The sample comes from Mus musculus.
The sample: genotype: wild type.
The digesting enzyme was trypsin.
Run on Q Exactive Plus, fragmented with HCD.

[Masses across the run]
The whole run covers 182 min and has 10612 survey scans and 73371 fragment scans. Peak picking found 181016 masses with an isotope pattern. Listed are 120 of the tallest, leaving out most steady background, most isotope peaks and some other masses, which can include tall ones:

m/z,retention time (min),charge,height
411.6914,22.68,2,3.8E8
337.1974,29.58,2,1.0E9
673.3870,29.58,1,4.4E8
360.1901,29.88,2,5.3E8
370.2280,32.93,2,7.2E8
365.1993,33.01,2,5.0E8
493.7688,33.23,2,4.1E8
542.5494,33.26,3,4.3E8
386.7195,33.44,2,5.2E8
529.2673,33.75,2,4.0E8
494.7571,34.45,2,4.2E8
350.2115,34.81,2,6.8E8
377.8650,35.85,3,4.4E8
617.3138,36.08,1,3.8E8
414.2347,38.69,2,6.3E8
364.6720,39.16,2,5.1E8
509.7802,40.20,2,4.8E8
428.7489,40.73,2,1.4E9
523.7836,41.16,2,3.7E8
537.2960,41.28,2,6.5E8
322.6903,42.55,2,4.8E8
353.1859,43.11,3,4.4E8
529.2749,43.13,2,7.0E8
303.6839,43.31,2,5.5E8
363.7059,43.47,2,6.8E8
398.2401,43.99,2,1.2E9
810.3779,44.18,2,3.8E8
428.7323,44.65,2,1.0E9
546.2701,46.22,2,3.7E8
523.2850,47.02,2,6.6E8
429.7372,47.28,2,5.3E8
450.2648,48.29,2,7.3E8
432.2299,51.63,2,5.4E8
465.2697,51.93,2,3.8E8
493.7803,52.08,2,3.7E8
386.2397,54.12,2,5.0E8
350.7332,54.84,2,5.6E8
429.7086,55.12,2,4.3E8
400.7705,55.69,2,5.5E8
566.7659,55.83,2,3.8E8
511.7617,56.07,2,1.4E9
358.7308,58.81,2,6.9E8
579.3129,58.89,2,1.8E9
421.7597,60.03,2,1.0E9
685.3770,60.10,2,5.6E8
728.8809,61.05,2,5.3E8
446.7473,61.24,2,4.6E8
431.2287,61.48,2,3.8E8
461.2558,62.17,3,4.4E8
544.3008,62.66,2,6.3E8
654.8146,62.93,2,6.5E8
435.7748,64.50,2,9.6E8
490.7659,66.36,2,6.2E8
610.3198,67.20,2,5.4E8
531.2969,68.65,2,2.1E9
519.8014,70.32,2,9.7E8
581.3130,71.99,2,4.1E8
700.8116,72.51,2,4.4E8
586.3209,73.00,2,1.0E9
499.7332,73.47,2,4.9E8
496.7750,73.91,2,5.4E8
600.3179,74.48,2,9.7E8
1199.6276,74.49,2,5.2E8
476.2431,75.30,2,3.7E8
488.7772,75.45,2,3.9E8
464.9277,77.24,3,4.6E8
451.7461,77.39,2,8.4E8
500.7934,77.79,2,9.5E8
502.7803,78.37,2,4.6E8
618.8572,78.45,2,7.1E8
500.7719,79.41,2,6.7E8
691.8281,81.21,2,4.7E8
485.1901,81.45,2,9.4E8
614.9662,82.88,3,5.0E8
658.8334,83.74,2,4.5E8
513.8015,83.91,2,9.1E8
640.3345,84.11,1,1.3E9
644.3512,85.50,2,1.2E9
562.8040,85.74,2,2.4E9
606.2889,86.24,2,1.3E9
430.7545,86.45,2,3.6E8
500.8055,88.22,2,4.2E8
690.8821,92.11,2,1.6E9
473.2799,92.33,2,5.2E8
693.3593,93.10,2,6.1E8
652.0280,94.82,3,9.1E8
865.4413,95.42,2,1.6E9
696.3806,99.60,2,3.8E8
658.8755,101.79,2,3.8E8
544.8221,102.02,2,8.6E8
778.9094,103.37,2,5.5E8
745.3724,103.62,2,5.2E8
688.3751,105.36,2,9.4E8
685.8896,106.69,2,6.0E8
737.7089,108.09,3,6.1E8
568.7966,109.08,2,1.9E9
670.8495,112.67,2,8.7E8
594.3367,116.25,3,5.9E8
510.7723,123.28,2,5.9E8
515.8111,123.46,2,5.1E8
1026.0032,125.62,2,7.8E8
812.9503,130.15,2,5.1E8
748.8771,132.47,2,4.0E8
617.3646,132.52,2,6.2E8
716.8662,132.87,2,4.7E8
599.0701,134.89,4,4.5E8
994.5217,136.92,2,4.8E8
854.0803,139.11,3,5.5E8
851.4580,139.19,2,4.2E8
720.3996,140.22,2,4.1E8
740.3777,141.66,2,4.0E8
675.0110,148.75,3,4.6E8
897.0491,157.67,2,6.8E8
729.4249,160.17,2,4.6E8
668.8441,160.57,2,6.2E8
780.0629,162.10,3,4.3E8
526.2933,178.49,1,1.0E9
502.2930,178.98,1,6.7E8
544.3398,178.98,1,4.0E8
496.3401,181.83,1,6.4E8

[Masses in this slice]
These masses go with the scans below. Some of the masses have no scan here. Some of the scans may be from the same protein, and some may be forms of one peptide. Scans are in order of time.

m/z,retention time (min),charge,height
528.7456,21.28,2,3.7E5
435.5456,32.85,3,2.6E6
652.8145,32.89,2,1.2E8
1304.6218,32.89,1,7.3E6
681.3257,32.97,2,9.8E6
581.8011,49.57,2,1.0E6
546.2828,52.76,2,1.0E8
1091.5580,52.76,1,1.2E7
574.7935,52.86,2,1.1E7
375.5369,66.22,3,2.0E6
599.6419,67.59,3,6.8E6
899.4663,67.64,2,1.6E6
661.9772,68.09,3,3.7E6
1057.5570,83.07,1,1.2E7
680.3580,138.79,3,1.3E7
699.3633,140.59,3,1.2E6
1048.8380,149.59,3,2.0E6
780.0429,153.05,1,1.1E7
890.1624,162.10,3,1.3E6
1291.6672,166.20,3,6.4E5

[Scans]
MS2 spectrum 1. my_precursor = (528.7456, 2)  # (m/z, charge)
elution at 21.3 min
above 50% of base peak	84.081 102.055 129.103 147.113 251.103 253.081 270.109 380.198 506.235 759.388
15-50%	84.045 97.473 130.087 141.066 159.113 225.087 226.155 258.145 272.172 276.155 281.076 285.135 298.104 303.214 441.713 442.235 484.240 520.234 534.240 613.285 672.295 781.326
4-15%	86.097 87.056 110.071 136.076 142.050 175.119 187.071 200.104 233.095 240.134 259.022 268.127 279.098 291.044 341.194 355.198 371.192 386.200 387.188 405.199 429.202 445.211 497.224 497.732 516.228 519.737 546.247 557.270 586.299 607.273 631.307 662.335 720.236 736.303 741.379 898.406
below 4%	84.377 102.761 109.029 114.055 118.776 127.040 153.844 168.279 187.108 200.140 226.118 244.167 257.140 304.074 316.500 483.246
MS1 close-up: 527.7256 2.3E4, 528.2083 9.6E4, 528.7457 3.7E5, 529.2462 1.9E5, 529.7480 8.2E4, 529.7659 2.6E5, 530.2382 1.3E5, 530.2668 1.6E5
Call: GTPPPSDQ[Deamidated]EK [99%]
Interpreted peaks:
84.045: immonium E-H2O
84.081: immonium K-NH3
102.055: immonium E
129.103: y1-H2O
130.087: y1-NH3
141.066: b2-H2O
147.113: y1
258.145: y2-H2O
276.155: y2
387.188: y3-H2O
405.199: y3
519.737: prec-H2O++
520.234: y4
781.326: b8
898.406: y8

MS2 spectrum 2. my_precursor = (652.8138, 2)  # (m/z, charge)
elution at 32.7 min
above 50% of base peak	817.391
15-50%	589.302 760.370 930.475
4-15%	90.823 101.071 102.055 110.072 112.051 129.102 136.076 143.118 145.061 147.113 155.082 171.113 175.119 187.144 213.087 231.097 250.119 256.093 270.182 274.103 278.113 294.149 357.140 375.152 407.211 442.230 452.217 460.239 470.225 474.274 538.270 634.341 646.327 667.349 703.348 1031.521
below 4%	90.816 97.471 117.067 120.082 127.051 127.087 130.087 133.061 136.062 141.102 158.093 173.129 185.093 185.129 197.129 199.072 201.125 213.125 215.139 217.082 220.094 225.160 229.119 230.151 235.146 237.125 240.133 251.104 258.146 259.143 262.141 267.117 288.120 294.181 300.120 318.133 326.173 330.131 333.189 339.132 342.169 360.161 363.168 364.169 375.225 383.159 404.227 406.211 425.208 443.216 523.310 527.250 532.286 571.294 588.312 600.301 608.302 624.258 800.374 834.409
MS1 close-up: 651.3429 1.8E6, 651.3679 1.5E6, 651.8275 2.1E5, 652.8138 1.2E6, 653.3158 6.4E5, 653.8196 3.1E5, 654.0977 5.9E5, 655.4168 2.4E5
Call: GSETLGGGGGGAAGTR [99%]
Interpreted peaks:
102.055: immonium E
117.067: a2
127.051: b2-H2O
143.118: LG-CO internal
145.061: b2
158.093: y1-NH3
171.113: LG internal
175.119: y1
187.144: TL-CO internal
197.129: TL-H2O internal
199.072: SE-H2O internal
213.087: ET-H2O internal
215.139: TL internal
217.082: SE internal
231.097: ET internal
256.093: b3-H2O
259.143: y2-NH3
274.103: b3
333.189: y3
357.140: b4-H2O
375.152: b4
404.227: y4
470.225: b5-H2O
527.250: b6-H2O
532.286: y6
571.294: y7-H2O
589.302: y7
646.327: y8
703.348: y9
760.370: y10
817.391: y11
930.475: y12
1031.521: y13

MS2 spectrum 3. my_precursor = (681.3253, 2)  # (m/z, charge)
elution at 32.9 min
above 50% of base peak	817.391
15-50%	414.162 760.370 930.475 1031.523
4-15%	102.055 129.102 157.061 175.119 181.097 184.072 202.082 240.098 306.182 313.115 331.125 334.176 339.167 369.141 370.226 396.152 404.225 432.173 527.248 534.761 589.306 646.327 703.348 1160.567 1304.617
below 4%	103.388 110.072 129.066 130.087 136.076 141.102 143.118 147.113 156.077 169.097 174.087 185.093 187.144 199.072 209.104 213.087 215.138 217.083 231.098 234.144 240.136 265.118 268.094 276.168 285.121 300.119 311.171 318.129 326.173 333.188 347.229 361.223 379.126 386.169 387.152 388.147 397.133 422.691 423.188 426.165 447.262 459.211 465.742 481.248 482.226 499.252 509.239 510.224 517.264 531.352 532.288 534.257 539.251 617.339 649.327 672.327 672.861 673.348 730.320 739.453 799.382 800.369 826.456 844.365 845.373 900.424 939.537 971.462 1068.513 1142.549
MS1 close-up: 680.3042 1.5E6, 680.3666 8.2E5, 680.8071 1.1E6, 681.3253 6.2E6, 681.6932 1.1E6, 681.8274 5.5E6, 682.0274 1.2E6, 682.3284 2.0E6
Compared with scan 2, this peptide measures about 57.02 Da heavier. The peaks in common include scan 2's y6, y7, y8, y9, y10, y11, y12 and y13. Shifted by that mass: that scan's b2 to 202.082, b3 to 331.125, b4 to 432.173.
Call: [Carbamidomethyl]-GSETLGGGGGGAAGTR [65%]
Interpreted peaks:
102.055: immonium E
129.066: GA internal
174.087: a2
175.119: y1
184.072: b2-H2O
187.144: TL-CO internal
199.072: SE-H2O internal
202.082: b2
213.087: ET-H2O internal
215.138: TL internal
217.083: SE internal
231.098: ET internal
276.168: y2
300.119: SET-H2O internal
313.115: b3-H2O
318.129: SET internal
331.125: b3
333.188: y3
404.225: y4
414.162: b4-H2O
432.173: b4
465.742: y12++
527.248: b5-H2O
532.288: y6
589.306: y7
646.327: y8
703.348: y9
760.370: y10
799.382: y11-H2O
800.369: y11-NH3
817.391: y11
930.475: y12
1031.523: y13
1142.549: y14-H2O
1160.567: y14

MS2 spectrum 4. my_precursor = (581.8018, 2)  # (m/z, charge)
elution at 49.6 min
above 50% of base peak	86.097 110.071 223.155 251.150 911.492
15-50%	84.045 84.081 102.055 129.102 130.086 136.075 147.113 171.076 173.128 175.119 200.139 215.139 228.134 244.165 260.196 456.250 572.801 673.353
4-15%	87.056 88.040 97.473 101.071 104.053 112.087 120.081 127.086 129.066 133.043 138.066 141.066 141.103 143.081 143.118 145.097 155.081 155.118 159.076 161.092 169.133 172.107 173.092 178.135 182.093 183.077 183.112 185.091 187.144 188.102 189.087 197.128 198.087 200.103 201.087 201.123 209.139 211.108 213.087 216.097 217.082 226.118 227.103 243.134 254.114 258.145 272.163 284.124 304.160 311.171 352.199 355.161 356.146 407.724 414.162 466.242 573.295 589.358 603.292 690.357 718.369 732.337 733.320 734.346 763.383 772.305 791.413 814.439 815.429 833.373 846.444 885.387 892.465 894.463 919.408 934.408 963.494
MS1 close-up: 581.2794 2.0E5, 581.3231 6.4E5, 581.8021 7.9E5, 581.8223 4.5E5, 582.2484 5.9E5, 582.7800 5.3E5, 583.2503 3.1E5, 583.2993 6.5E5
Call: QAATSDSELLK [90%]
Interpreted peaks:
84.045: immonium E-H2O
84.081: immonium K-NH3
86.097: immonium L/I
88.040: immonium D
101.071: a1
102.055: immonium E
129.102: y1-H2O
130.086: y1-NH3
147.113: y1
172.107: a2
182.093: b2-H2O
183.077: b2-NH3
200.103: b2
254.114: b3-NH3
260.196: y2
355.161: b4-NH3
572.801: prec-H2O++
573.295: prec-NH3++
589.358: y5
772.305: b8-H2O
791.413: y7
885.387: b9-H2O
892.465: y8
963.494: y9

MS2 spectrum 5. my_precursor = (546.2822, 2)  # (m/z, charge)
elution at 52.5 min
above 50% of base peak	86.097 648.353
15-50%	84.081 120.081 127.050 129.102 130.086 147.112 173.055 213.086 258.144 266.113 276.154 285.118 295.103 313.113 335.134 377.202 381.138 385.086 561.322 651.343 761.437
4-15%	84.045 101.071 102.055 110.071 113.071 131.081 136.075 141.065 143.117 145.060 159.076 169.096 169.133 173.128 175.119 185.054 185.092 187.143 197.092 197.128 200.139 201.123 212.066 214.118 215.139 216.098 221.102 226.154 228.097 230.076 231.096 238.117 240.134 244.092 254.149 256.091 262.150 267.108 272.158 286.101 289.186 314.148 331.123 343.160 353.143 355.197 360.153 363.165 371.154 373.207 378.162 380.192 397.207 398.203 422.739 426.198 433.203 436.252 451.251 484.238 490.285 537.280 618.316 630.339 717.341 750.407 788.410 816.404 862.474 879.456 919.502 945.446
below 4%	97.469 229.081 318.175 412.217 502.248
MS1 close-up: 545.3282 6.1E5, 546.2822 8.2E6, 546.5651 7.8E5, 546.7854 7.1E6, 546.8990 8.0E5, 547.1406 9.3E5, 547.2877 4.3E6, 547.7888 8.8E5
Call: GDGTISAITEK [99%]
Interpreted peaks:
84.045: immonium E-H2O
84.081: immonium K-NH3
86.097: immonium L/I
102.055: immonium E
129.102: y1-H2O
130.086: y1-NH3
131.081: GT-CO internal
141.065: GT-H2O internal
145.060: a2
147.112: y1
159.076: GT internal
173.055: b2
173.128: IS-CO internal
187.143: TI-CO internal
197.128: TI-H2O internal
201.123: IS internal
212.066: b3-H2O
213.086: TE-H2O internal
215.139: TI internal
230.076: b3
231.096: TE internal
258.144: y2-H2O
272.158: y5-H2O++
276.154: y2
313.113: b4-H2O
331.123: b4
373.207: TISA internal
377.202: y3
422.739: y8-H2O++
426.198: b5-H2O
451.251: y9-H2O++
490.285: y4
537.280: prec-H2O++
561.322: y5
630.339: y6-H2O
648.353: y6
761.437: y7
788.410: a9
816.404: b9
919.502: y9
945.446: b10
Probable co-eluting peptide: VNEVSQFAAK (2+), giving b2 214.118, y3 289.186, b3 343.160, y4 436.252, y6 651.343, y7 750.407, y8 879.456

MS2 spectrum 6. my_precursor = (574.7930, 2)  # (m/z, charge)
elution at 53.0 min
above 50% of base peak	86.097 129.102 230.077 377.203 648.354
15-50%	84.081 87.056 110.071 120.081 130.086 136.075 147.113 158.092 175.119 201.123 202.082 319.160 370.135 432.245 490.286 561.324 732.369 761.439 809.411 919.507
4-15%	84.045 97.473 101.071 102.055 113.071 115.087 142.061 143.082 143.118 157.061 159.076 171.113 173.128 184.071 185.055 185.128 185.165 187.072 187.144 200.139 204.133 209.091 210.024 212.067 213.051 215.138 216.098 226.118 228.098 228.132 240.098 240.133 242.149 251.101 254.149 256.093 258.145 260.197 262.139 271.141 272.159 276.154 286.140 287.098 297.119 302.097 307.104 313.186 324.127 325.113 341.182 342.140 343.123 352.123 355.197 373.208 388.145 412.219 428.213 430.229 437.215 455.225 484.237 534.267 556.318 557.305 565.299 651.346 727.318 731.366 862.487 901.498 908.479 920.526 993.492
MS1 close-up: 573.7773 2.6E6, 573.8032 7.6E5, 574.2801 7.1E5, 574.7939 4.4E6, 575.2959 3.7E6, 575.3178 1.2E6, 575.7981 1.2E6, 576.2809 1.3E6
Against scan 5, this peptide measures about 57.02 Da heavier. The peaks in common include that scan's y1, y2, y3, y4, y5, y6, y7 and y9. Shifted by that mass: that scan's b2 to 230.077, b3 to 287.098, b4 to 388.145.
Call: [Carbamidomethyl]-GDGTISAITEK [70%]
Interpreted peaks:
84.045: immonium E-H2O
84.081: immonium K-NH3
86.097: immonium L/I
87.056: a1
102.055: immonium E
129.102: y1-H2O
130.086: y1-NH3
147.113: y1
159.076: GT internal
173.128: IS-CO internal
185.128: AI internal
187.144: TI-CO internal
201.123: IS internal
202.082: a2
212.067: b2-H2O
215.138: TI internal
230.077: b2
258.145: y2-H2O
272.159: y5-H2O++
276.154: y2
287.098: b3
370.135: b4-H2O
373.208: TISA internal
377.203: y3
388.145: b4
490.286: y4
561.324: y5
648.354: y6
761.439: y7
862.487: y8
901.498: y9-H2O
919.507: y9

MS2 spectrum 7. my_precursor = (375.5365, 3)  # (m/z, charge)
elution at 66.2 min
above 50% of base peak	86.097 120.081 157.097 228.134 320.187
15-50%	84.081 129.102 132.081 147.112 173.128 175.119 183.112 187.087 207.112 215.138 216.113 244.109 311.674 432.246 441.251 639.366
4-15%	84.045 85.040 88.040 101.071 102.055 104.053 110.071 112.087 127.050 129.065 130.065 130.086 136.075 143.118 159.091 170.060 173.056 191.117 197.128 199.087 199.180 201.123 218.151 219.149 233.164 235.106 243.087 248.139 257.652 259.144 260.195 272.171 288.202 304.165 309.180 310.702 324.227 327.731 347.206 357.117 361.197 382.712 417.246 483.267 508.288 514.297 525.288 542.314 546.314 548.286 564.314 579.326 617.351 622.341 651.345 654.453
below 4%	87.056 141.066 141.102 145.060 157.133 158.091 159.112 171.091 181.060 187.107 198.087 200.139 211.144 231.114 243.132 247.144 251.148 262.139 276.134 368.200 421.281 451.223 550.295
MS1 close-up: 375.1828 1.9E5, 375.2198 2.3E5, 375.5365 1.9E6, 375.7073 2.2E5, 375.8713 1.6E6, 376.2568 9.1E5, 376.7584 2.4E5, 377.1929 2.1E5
Call: GWELPGGRPR [95%]
Interpreted peaks:
84.045: immonium E-H2O
86.097: immonium L/I
102.055: immonium E
112.087: immonium R-NH3
158.091: y1-NH3
159.091: immonium W
175.119: y1
216.113: a2
244.109: b2
272.171: y2
311.674: y6-NH3++
320.187: y6++
368.200: PGGR internal
432.246: y8-H2O++
441.251: y8++
525.288: y5-NH3
542.314: y5
622.341: y6-NH3
639.366: y6

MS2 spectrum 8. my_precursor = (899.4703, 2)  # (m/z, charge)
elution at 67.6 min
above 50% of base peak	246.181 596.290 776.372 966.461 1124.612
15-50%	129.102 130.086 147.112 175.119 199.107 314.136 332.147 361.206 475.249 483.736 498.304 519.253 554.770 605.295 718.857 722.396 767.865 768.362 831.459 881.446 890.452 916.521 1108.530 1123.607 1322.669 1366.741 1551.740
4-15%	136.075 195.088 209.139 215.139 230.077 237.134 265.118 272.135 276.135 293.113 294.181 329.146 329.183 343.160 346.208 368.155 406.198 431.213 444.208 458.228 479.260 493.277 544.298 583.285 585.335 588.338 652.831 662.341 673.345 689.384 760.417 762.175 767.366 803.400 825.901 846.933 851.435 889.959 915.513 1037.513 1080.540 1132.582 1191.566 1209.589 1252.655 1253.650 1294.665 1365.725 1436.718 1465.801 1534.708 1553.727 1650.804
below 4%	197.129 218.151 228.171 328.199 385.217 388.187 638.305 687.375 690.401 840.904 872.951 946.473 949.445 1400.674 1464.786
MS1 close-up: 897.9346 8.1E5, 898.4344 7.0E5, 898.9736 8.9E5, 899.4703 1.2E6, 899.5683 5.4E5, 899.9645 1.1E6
Call: RDLLSHEDAATLNDVK picked at isotope +1 [90%]
Interpreted peaks:
129.102: y1-H2O
130.086: y1-NH3
147.112: y1
197.129: TL-H2O internal
215.139: TL internal
228.171: y2-H2O
230.077: ND internal
246.181: y2
272.135: b2
329.146: NDV internal
329.183: TLN internal
343.160: LND internal
361.206: y3
385.217: b3
444.208: TLND internal
458.228: y4-NH3
475.249: y4
483.736: b8++
498.304: b4
519.253: b9++
554.770: b10++
585.335: b5
588.338: y5
596.290: b11-H2O++
605.295: b11++
652.831: b12-H2O++
689.384: y6
718.857: b13++
722.396: b6
760.417: y7
767.366: b14-H2O++
767.865: b14-NH3++
768.362: b14-NH3++ isotope
776.372: b14++
825.901: b15++
831.459: y8
851.435: b7
889.959: prec-H2O++
890.452: prec-NH3++
946.473: y9
949.445: b8-NH3
966.461: b8
1037.513: b9
1080.540: a10
1108.530: b10
1191.566: b11-H2O
1209.589: b11
1294.665: a12
1322.669: b12
1436.718: b13
1534.708: b14-NH3
1551.740: b14
1650.804: b15

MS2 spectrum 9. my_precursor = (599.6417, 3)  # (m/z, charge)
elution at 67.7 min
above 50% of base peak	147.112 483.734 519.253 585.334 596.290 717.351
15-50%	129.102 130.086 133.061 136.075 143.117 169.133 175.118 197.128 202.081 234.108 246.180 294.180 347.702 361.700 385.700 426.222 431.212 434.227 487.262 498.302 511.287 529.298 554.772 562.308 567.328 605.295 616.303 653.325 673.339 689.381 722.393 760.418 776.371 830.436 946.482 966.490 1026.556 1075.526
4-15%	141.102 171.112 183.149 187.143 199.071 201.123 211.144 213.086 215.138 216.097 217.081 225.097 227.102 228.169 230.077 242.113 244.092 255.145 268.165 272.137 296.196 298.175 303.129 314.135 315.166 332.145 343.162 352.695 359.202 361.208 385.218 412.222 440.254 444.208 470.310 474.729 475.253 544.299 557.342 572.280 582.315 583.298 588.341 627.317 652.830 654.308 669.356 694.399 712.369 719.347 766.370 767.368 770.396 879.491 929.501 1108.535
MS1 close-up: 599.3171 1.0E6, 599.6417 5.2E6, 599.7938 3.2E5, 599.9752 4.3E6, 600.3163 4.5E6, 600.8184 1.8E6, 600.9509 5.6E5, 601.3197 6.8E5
Call: RDLLSHEDAATLNDVK [99%]
Interpreted peaks:
129.102: y1-H2O
130.086: y1-NH3
147.112: y1
187.143: TL-CO internal
197.128: TL-H2O internal
201.123: LS internal
202.081: ND-CO internal
215.138: TL internal
225.097: SH internal
228.169: y2-H2O
230.077: ND internal
246.180: y2
272.137: b2
343.162: LND internal
352.695: b6-H2O++
361.208: y3
361.700: b6++
385.218: b3
426.222: b7++
444.208: TLND internal
470.310: a4
474.729: b8-H2O++
475.253: y4
483.734: b8++
498.302: b4
519.253: b9++
554.772: b10++
557.342: a5
567.328: b5-H2O
585.334: b5
596.290: b11-H2O++
605.295: b11++
652.830: b12-H2O++
653.325: b12-NH3++
689.381: y6
694.399: a6
722.393: b6
760.418: y7
767.368: b14-H2O++
776.371: b14++
946.482: y9
1075.526: y10
1108.535: b10

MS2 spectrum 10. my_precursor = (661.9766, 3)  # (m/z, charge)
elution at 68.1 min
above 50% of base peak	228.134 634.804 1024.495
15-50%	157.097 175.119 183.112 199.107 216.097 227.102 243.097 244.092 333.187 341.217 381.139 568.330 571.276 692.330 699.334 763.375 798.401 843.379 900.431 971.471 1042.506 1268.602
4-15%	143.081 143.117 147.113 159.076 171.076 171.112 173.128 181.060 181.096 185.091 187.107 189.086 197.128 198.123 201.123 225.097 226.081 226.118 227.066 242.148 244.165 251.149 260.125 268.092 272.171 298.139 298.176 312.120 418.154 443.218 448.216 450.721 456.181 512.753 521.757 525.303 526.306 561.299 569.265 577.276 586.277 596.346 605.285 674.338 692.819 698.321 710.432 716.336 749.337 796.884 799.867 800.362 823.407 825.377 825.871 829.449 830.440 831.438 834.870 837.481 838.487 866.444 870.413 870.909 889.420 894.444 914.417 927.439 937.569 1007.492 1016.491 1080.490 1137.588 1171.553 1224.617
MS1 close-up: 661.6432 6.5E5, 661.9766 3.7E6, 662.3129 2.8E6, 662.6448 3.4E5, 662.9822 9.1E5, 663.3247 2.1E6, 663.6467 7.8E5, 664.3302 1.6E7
Call: GVAASTNDPEAAHAMLDSAR [99%]
Interpreted peaks:
143.081: AA internal
143.117: VA-CO internal
157.097: b2
159.076: AS internal
171.076: ST-H2O internal
171.112: VA internal
175.119: y1
189.086: ST internal
199.107: PE-CO internal
216.097: y4-NH3++
227.102: PE internal
228.134: b3
242.148: VAA internal
260.125: AST internal
298.139: PEA internal
333.187: y3
418.154: STND internal
448.216: y4
450.721: y8++
512.753: y10-H2O++
521.757: y10++
561.299: y5
577.276: y11-H2O++
586.277: y11++
634.804: y12++
749.337: y14++
763.375: y7
799.867: y15++
800.362: y15++ isotope
834.870: y16-NH3++
843.379: y16++
900.431: y8
914.417: y18++
971.471: y9
1024.495: y10-H2O
1042.506: y10
1171.553: y11
1268.602: y12

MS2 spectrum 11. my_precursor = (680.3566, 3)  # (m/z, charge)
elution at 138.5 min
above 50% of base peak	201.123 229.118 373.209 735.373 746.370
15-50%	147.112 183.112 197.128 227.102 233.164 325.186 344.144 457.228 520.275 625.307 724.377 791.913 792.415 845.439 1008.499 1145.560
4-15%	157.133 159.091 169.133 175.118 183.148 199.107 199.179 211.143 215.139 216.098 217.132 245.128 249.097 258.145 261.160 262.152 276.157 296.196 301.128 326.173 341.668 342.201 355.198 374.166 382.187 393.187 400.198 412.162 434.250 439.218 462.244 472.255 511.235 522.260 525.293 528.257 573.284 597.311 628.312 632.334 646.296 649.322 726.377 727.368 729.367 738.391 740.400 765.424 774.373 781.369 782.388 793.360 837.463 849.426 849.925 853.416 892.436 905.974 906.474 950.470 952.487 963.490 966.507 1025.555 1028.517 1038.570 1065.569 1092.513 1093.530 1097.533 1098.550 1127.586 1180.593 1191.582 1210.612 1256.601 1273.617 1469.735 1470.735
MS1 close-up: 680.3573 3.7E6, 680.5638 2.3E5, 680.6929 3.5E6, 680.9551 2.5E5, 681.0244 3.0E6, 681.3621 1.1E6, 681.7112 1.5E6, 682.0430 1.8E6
Call: LDLDLPVQHYVPEFPEK [99%]
Interpreted peaks:
147.112: y1
169.133: PV-CO internal
183.148: LP-CO internal
197.128: PV internal
199.107: PE-CO internal
201.123: a2
211.143: LP internal
217.132: FP-CO internal
227.102: PE internal
229.118: b2
245.128: FP internal
258.145: y2-H2O
276.157: y2
301.128: HY internal
325.186: PVQ internal
326.173: DLP internal
342.201: b3
344.144: DLD internal
355.198: y3-H2O
373.209: y3
400.198: HYV internal
439.218: b4-H2O
457.228: b4
462.244: PVQH internal
520.275: y4
528.257: VQHY internal
573.284: y9++
625.307: PVQHY internal
628.312: y10-H2O++
649.322: y5
724.377: PVQHYV internal
735.373: y12++
746.370: y6
791.913: y13++
792.415: y13++ isotope
845.439: y7
849.426: y14++
849.925: y14++ isotope
905.974: y15++
906.474: y15++ isotope
963.490: y16++
1008.499: y8
1145.560: y9
1256.601: y10-NH3
1273.617: y10
1469.735: y12
1470.735: y12 isotope

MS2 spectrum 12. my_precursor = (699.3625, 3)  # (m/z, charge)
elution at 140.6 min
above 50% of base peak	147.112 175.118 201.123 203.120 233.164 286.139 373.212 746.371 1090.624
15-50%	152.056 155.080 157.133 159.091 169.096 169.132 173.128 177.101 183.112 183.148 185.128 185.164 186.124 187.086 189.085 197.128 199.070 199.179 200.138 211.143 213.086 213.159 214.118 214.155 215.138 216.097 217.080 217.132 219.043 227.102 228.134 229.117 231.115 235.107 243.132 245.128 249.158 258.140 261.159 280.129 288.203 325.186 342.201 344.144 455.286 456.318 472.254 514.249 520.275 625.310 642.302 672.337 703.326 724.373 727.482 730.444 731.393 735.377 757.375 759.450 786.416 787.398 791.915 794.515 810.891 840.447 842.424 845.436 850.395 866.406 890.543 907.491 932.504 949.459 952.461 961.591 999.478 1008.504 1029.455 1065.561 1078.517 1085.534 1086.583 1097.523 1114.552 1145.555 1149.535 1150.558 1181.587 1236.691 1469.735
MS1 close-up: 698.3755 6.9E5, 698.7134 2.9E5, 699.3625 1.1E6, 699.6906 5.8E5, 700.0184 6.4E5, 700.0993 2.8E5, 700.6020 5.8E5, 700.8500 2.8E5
Call: [Carbamidomethyl]-LDLDLPVQHYVPEFPEK [45%]; LDLD[Carbamidomethyl]LPVQHYVPEFPEK [25%]
Interpreted peaks (first sequence):
147.112: y1
258.140: a2
286.139: b2
325.186: PVQ internal
342.201: LDL internal
344.144: DLD internal
373.212: y3
514.249: b4
520.275: y4
625.310: PVQHY internal
724.373: PVQHYV internal
735.377: y12++
746.371: y6
791.915: y13++
845.436: y7
1008.504: y8
1145.555: y9
1469.735: y12

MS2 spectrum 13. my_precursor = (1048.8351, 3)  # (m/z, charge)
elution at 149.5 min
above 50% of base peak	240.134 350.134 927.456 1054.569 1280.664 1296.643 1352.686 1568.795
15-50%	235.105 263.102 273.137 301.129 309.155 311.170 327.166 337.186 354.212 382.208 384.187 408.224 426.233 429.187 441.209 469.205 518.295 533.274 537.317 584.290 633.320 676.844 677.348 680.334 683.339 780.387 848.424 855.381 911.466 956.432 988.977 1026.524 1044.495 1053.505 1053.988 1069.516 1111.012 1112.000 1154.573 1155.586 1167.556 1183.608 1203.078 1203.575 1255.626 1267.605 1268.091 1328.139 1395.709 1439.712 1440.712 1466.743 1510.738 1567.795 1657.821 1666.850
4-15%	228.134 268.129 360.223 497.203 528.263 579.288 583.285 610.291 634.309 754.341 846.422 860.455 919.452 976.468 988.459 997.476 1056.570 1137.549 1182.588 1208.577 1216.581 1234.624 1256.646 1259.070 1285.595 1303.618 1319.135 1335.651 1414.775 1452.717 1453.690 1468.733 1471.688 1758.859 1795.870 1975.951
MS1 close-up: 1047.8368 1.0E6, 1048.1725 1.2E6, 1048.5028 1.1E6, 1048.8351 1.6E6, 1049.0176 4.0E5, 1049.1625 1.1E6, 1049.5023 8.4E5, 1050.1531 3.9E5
Call: SFDFLEALDEPTMETHPEPPPPEPAPPR picked at isotope +1 [99%]
Interpreted peaks:
235.105: b2
350.134: b3
382.208: y7++
469.205: a4
497.203: b4
537.317: y5
610.291: b5
860.455: y8
988.977: y18++
1044.495: y19-H2O++
1053.505: y19++
1054.569: y10
1111.012: y20++
1167.556: y21++
1183.608: y11
1203.078: y22++
1203.575: y22++ isotope
1259.070: y23-NH3++
1267.605: y23++
1280.664: y12

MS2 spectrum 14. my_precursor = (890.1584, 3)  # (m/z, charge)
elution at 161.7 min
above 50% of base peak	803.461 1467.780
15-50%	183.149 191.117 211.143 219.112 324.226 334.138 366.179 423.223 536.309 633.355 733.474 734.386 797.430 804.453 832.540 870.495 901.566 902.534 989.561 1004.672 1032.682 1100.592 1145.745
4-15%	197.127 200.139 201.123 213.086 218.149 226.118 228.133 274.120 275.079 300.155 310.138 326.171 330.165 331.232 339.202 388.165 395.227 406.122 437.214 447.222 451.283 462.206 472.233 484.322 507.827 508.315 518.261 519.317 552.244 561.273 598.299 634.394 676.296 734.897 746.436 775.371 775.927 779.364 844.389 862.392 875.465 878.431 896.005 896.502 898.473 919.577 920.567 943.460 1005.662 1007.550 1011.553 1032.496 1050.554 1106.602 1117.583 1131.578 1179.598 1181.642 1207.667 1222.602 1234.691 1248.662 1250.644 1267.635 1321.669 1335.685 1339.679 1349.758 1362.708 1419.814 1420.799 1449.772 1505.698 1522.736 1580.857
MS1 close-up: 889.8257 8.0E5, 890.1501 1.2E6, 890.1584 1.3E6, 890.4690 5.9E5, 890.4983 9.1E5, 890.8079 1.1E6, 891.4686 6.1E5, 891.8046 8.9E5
Call: VPPRGIIVSIIC[Carbamidomethyl]NMQSVGLNSTALK picked at isotope +1 [95%]
Interpreted peaks:
197.127: b2
331.232: y3
388.165: IC[Carbamidomethyl]N internal
406.122: C[Carbamidomethyl]NM internal
451.283: b9-H2O++
507.827: b10-H2O++
508.315: b10-NH3++
519.317: y5
633.355: y6
733.474: b7
746.436: y7
775.927: b14++
803.461: y8
832.540: b8
901.566: b9-H2O
902.534: y9
919.577: b9
989.561: y10
1100.592: y11-NH3
1145.745: b11
1248.662: y12
1362.708: y13
1419.814: b13
1505.698: y14-NH3
1522.736: y14

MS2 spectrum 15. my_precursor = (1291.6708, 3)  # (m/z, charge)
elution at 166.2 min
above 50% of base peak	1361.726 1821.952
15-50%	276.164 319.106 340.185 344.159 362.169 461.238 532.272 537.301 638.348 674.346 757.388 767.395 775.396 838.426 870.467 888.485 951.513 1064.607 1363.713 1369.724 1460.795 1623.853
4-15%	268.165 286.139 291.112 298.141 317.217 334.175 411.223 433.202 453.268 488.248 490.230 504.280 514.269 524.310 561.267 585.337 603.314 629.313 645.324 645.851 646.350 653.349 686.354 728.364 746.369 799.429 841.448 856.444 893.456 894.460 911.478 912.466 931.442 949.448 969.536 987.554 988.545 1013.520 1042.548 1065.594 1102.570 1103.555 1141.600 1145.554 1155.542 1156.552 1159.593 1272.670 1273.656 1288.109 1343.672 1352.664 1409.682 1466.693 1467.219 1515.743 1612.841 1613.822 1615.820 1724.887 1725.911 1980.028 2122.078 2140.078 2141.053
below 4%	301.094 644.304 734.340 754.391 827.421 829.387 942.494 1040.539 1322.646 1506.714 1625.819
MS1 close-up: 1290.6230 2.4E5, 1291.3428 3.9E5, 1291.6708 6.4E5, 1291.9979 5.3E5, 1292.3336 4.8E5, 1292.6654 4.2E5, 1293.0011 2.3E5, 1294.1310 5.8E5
Call: LGDFGLATIVDGPLYTVC[Carbamidomethyl]GTPTYVAPEIIAETGYGLK picked at isotope +1 [99%]
Interpreted peaks:
268.165: GPL internal
286.139: b3
298.141: APE internal
301.094: C[Carbamidomethyl]GT-H2O internal
317.217: y3
319.106: C[Carbamidomethyl]GT internal
334.175: YVA internal
340.185: PEI internal
344.159: PTY-H2O internal
362.169: PTY internal
411.223: APEI internal
433.202: b4
453.268: PEII internal
461.238: PTYV internal
490.230: b5
524.310: PEIIA internal
532.272: PTYVA internal
537.301: y5
603.314: b6
638.348: y6
645.851: y12++
646.350: a7
653.349: PEIIAE internal
674.346: b7
757.388: b8-H2O
767.395: y7
775.396: b8
838.426: y8
870.467: b9-H2O
888.485: b9
911.478: y17++
951.513: y9
969.536: b10-H2O
987.554: b10
1064.607: y10
1102.570: b11
1141.600: b12-H2O
1159.593: b12
1272.670: y12-H2O
1273.656: y12-NH3
1361.726: y13
1369.724: b14
1460.795: y14
1615.820: b16-H2O
1623.853: y15
1724.887: y16
1821.952: y17
1980.028: y19
2122.078: y20-H2O
2140.078: y20

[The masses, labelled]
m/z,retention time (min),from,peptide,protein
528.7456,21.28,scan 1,GTPPPSDQ[Deamidated]EK,Lactb
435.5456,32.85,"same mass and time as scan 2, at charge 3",GSETLGGGGGGAAGTR,Slc6a11
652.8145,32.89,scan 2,GSETLGGGGGGAAGTR,Slc6a11
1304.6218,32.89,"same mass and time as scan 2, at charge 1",GSETLGGGGGGAAGTR,Slc6a11
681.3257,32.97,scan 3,[Carbamidomethyl]-GSETLGGGGGGAAGTR (uncertain),"Slc6a11, if the peptide is right"
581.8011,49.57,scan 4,QAATSDSELLK,Tln2
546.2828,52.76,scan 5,GDGTISAITEK,Slc6a11
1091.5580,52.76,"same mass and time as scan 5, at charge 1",GDGTISAITEK,Slc6a11
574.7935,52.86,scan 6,[Carbamidomethyl]-GDGTISAITEK (uncertain),"Slc6a11, if the peptide is right"
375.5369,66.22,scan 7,GWELPGGRPR,Ajm1
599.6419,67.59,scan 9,RDLLSHEDAATLNDVK,Mcu
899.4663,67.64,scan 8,RDLLSHEDAATLNDVK picked at isotope +1,Mcu
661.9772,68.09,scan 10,GVAASTNDPEAAHAMLDSAR,Tln2
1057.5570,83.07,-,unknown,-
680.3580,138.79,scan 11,LDLDLPVQHYVPEFPEK,Lactb
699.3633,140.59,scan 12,[Carbamidomethyl]-LDLDLPVQHYVPEFPEK (only a guess),"Lactb, if the peptide is right"
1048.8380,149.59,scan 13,SFDFLEALDEPTMETHPEPPPPEPAPPR picked at isotope +1,Ajm1
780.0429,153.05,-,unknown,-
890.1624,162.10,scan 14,VPPRGIIVSIIC[Carbamidomethyl]NMQSVGLNSTALK picked at isotope +1,Lactb
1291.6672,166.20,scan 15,LGDFGLATIVDGPLYTVC[Carbamidomethyl]GTPTYVAPEIIAETGYGLK picked at isotope +1,Dclk1

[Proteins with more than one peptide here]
- Scans 1, 11 and 14: 3 peptides of Serine beta-lactamase-like protein LACTB, mitochondrial (Lactb, Q9EP89). These scans cover residues 181-197, 242-251 and 516-540 of its 551 residues. Scan 12 may belong here too.
- Scans 2 and 5: 2 peptides of Sodium- and chloride-dependent GABA transporter 3 (Slc6a11, P31650). These scans cover residues 20-35 and 613-623 of its 627 residues. Scans 3 and 6 may belong here too.
- Scans 4 and 10: 2 peptides of Talin-2 (Tln2, Q71LX4). These scans cover residues 759-769 and 1140-1159 of its 2375 residues.
- Scans 7 and 13: 2 peptides of Apical junction component 1 homolog (Ajm1, A2AJA9). These scans cover residues 52-79 and 550-559 of its 974 residues.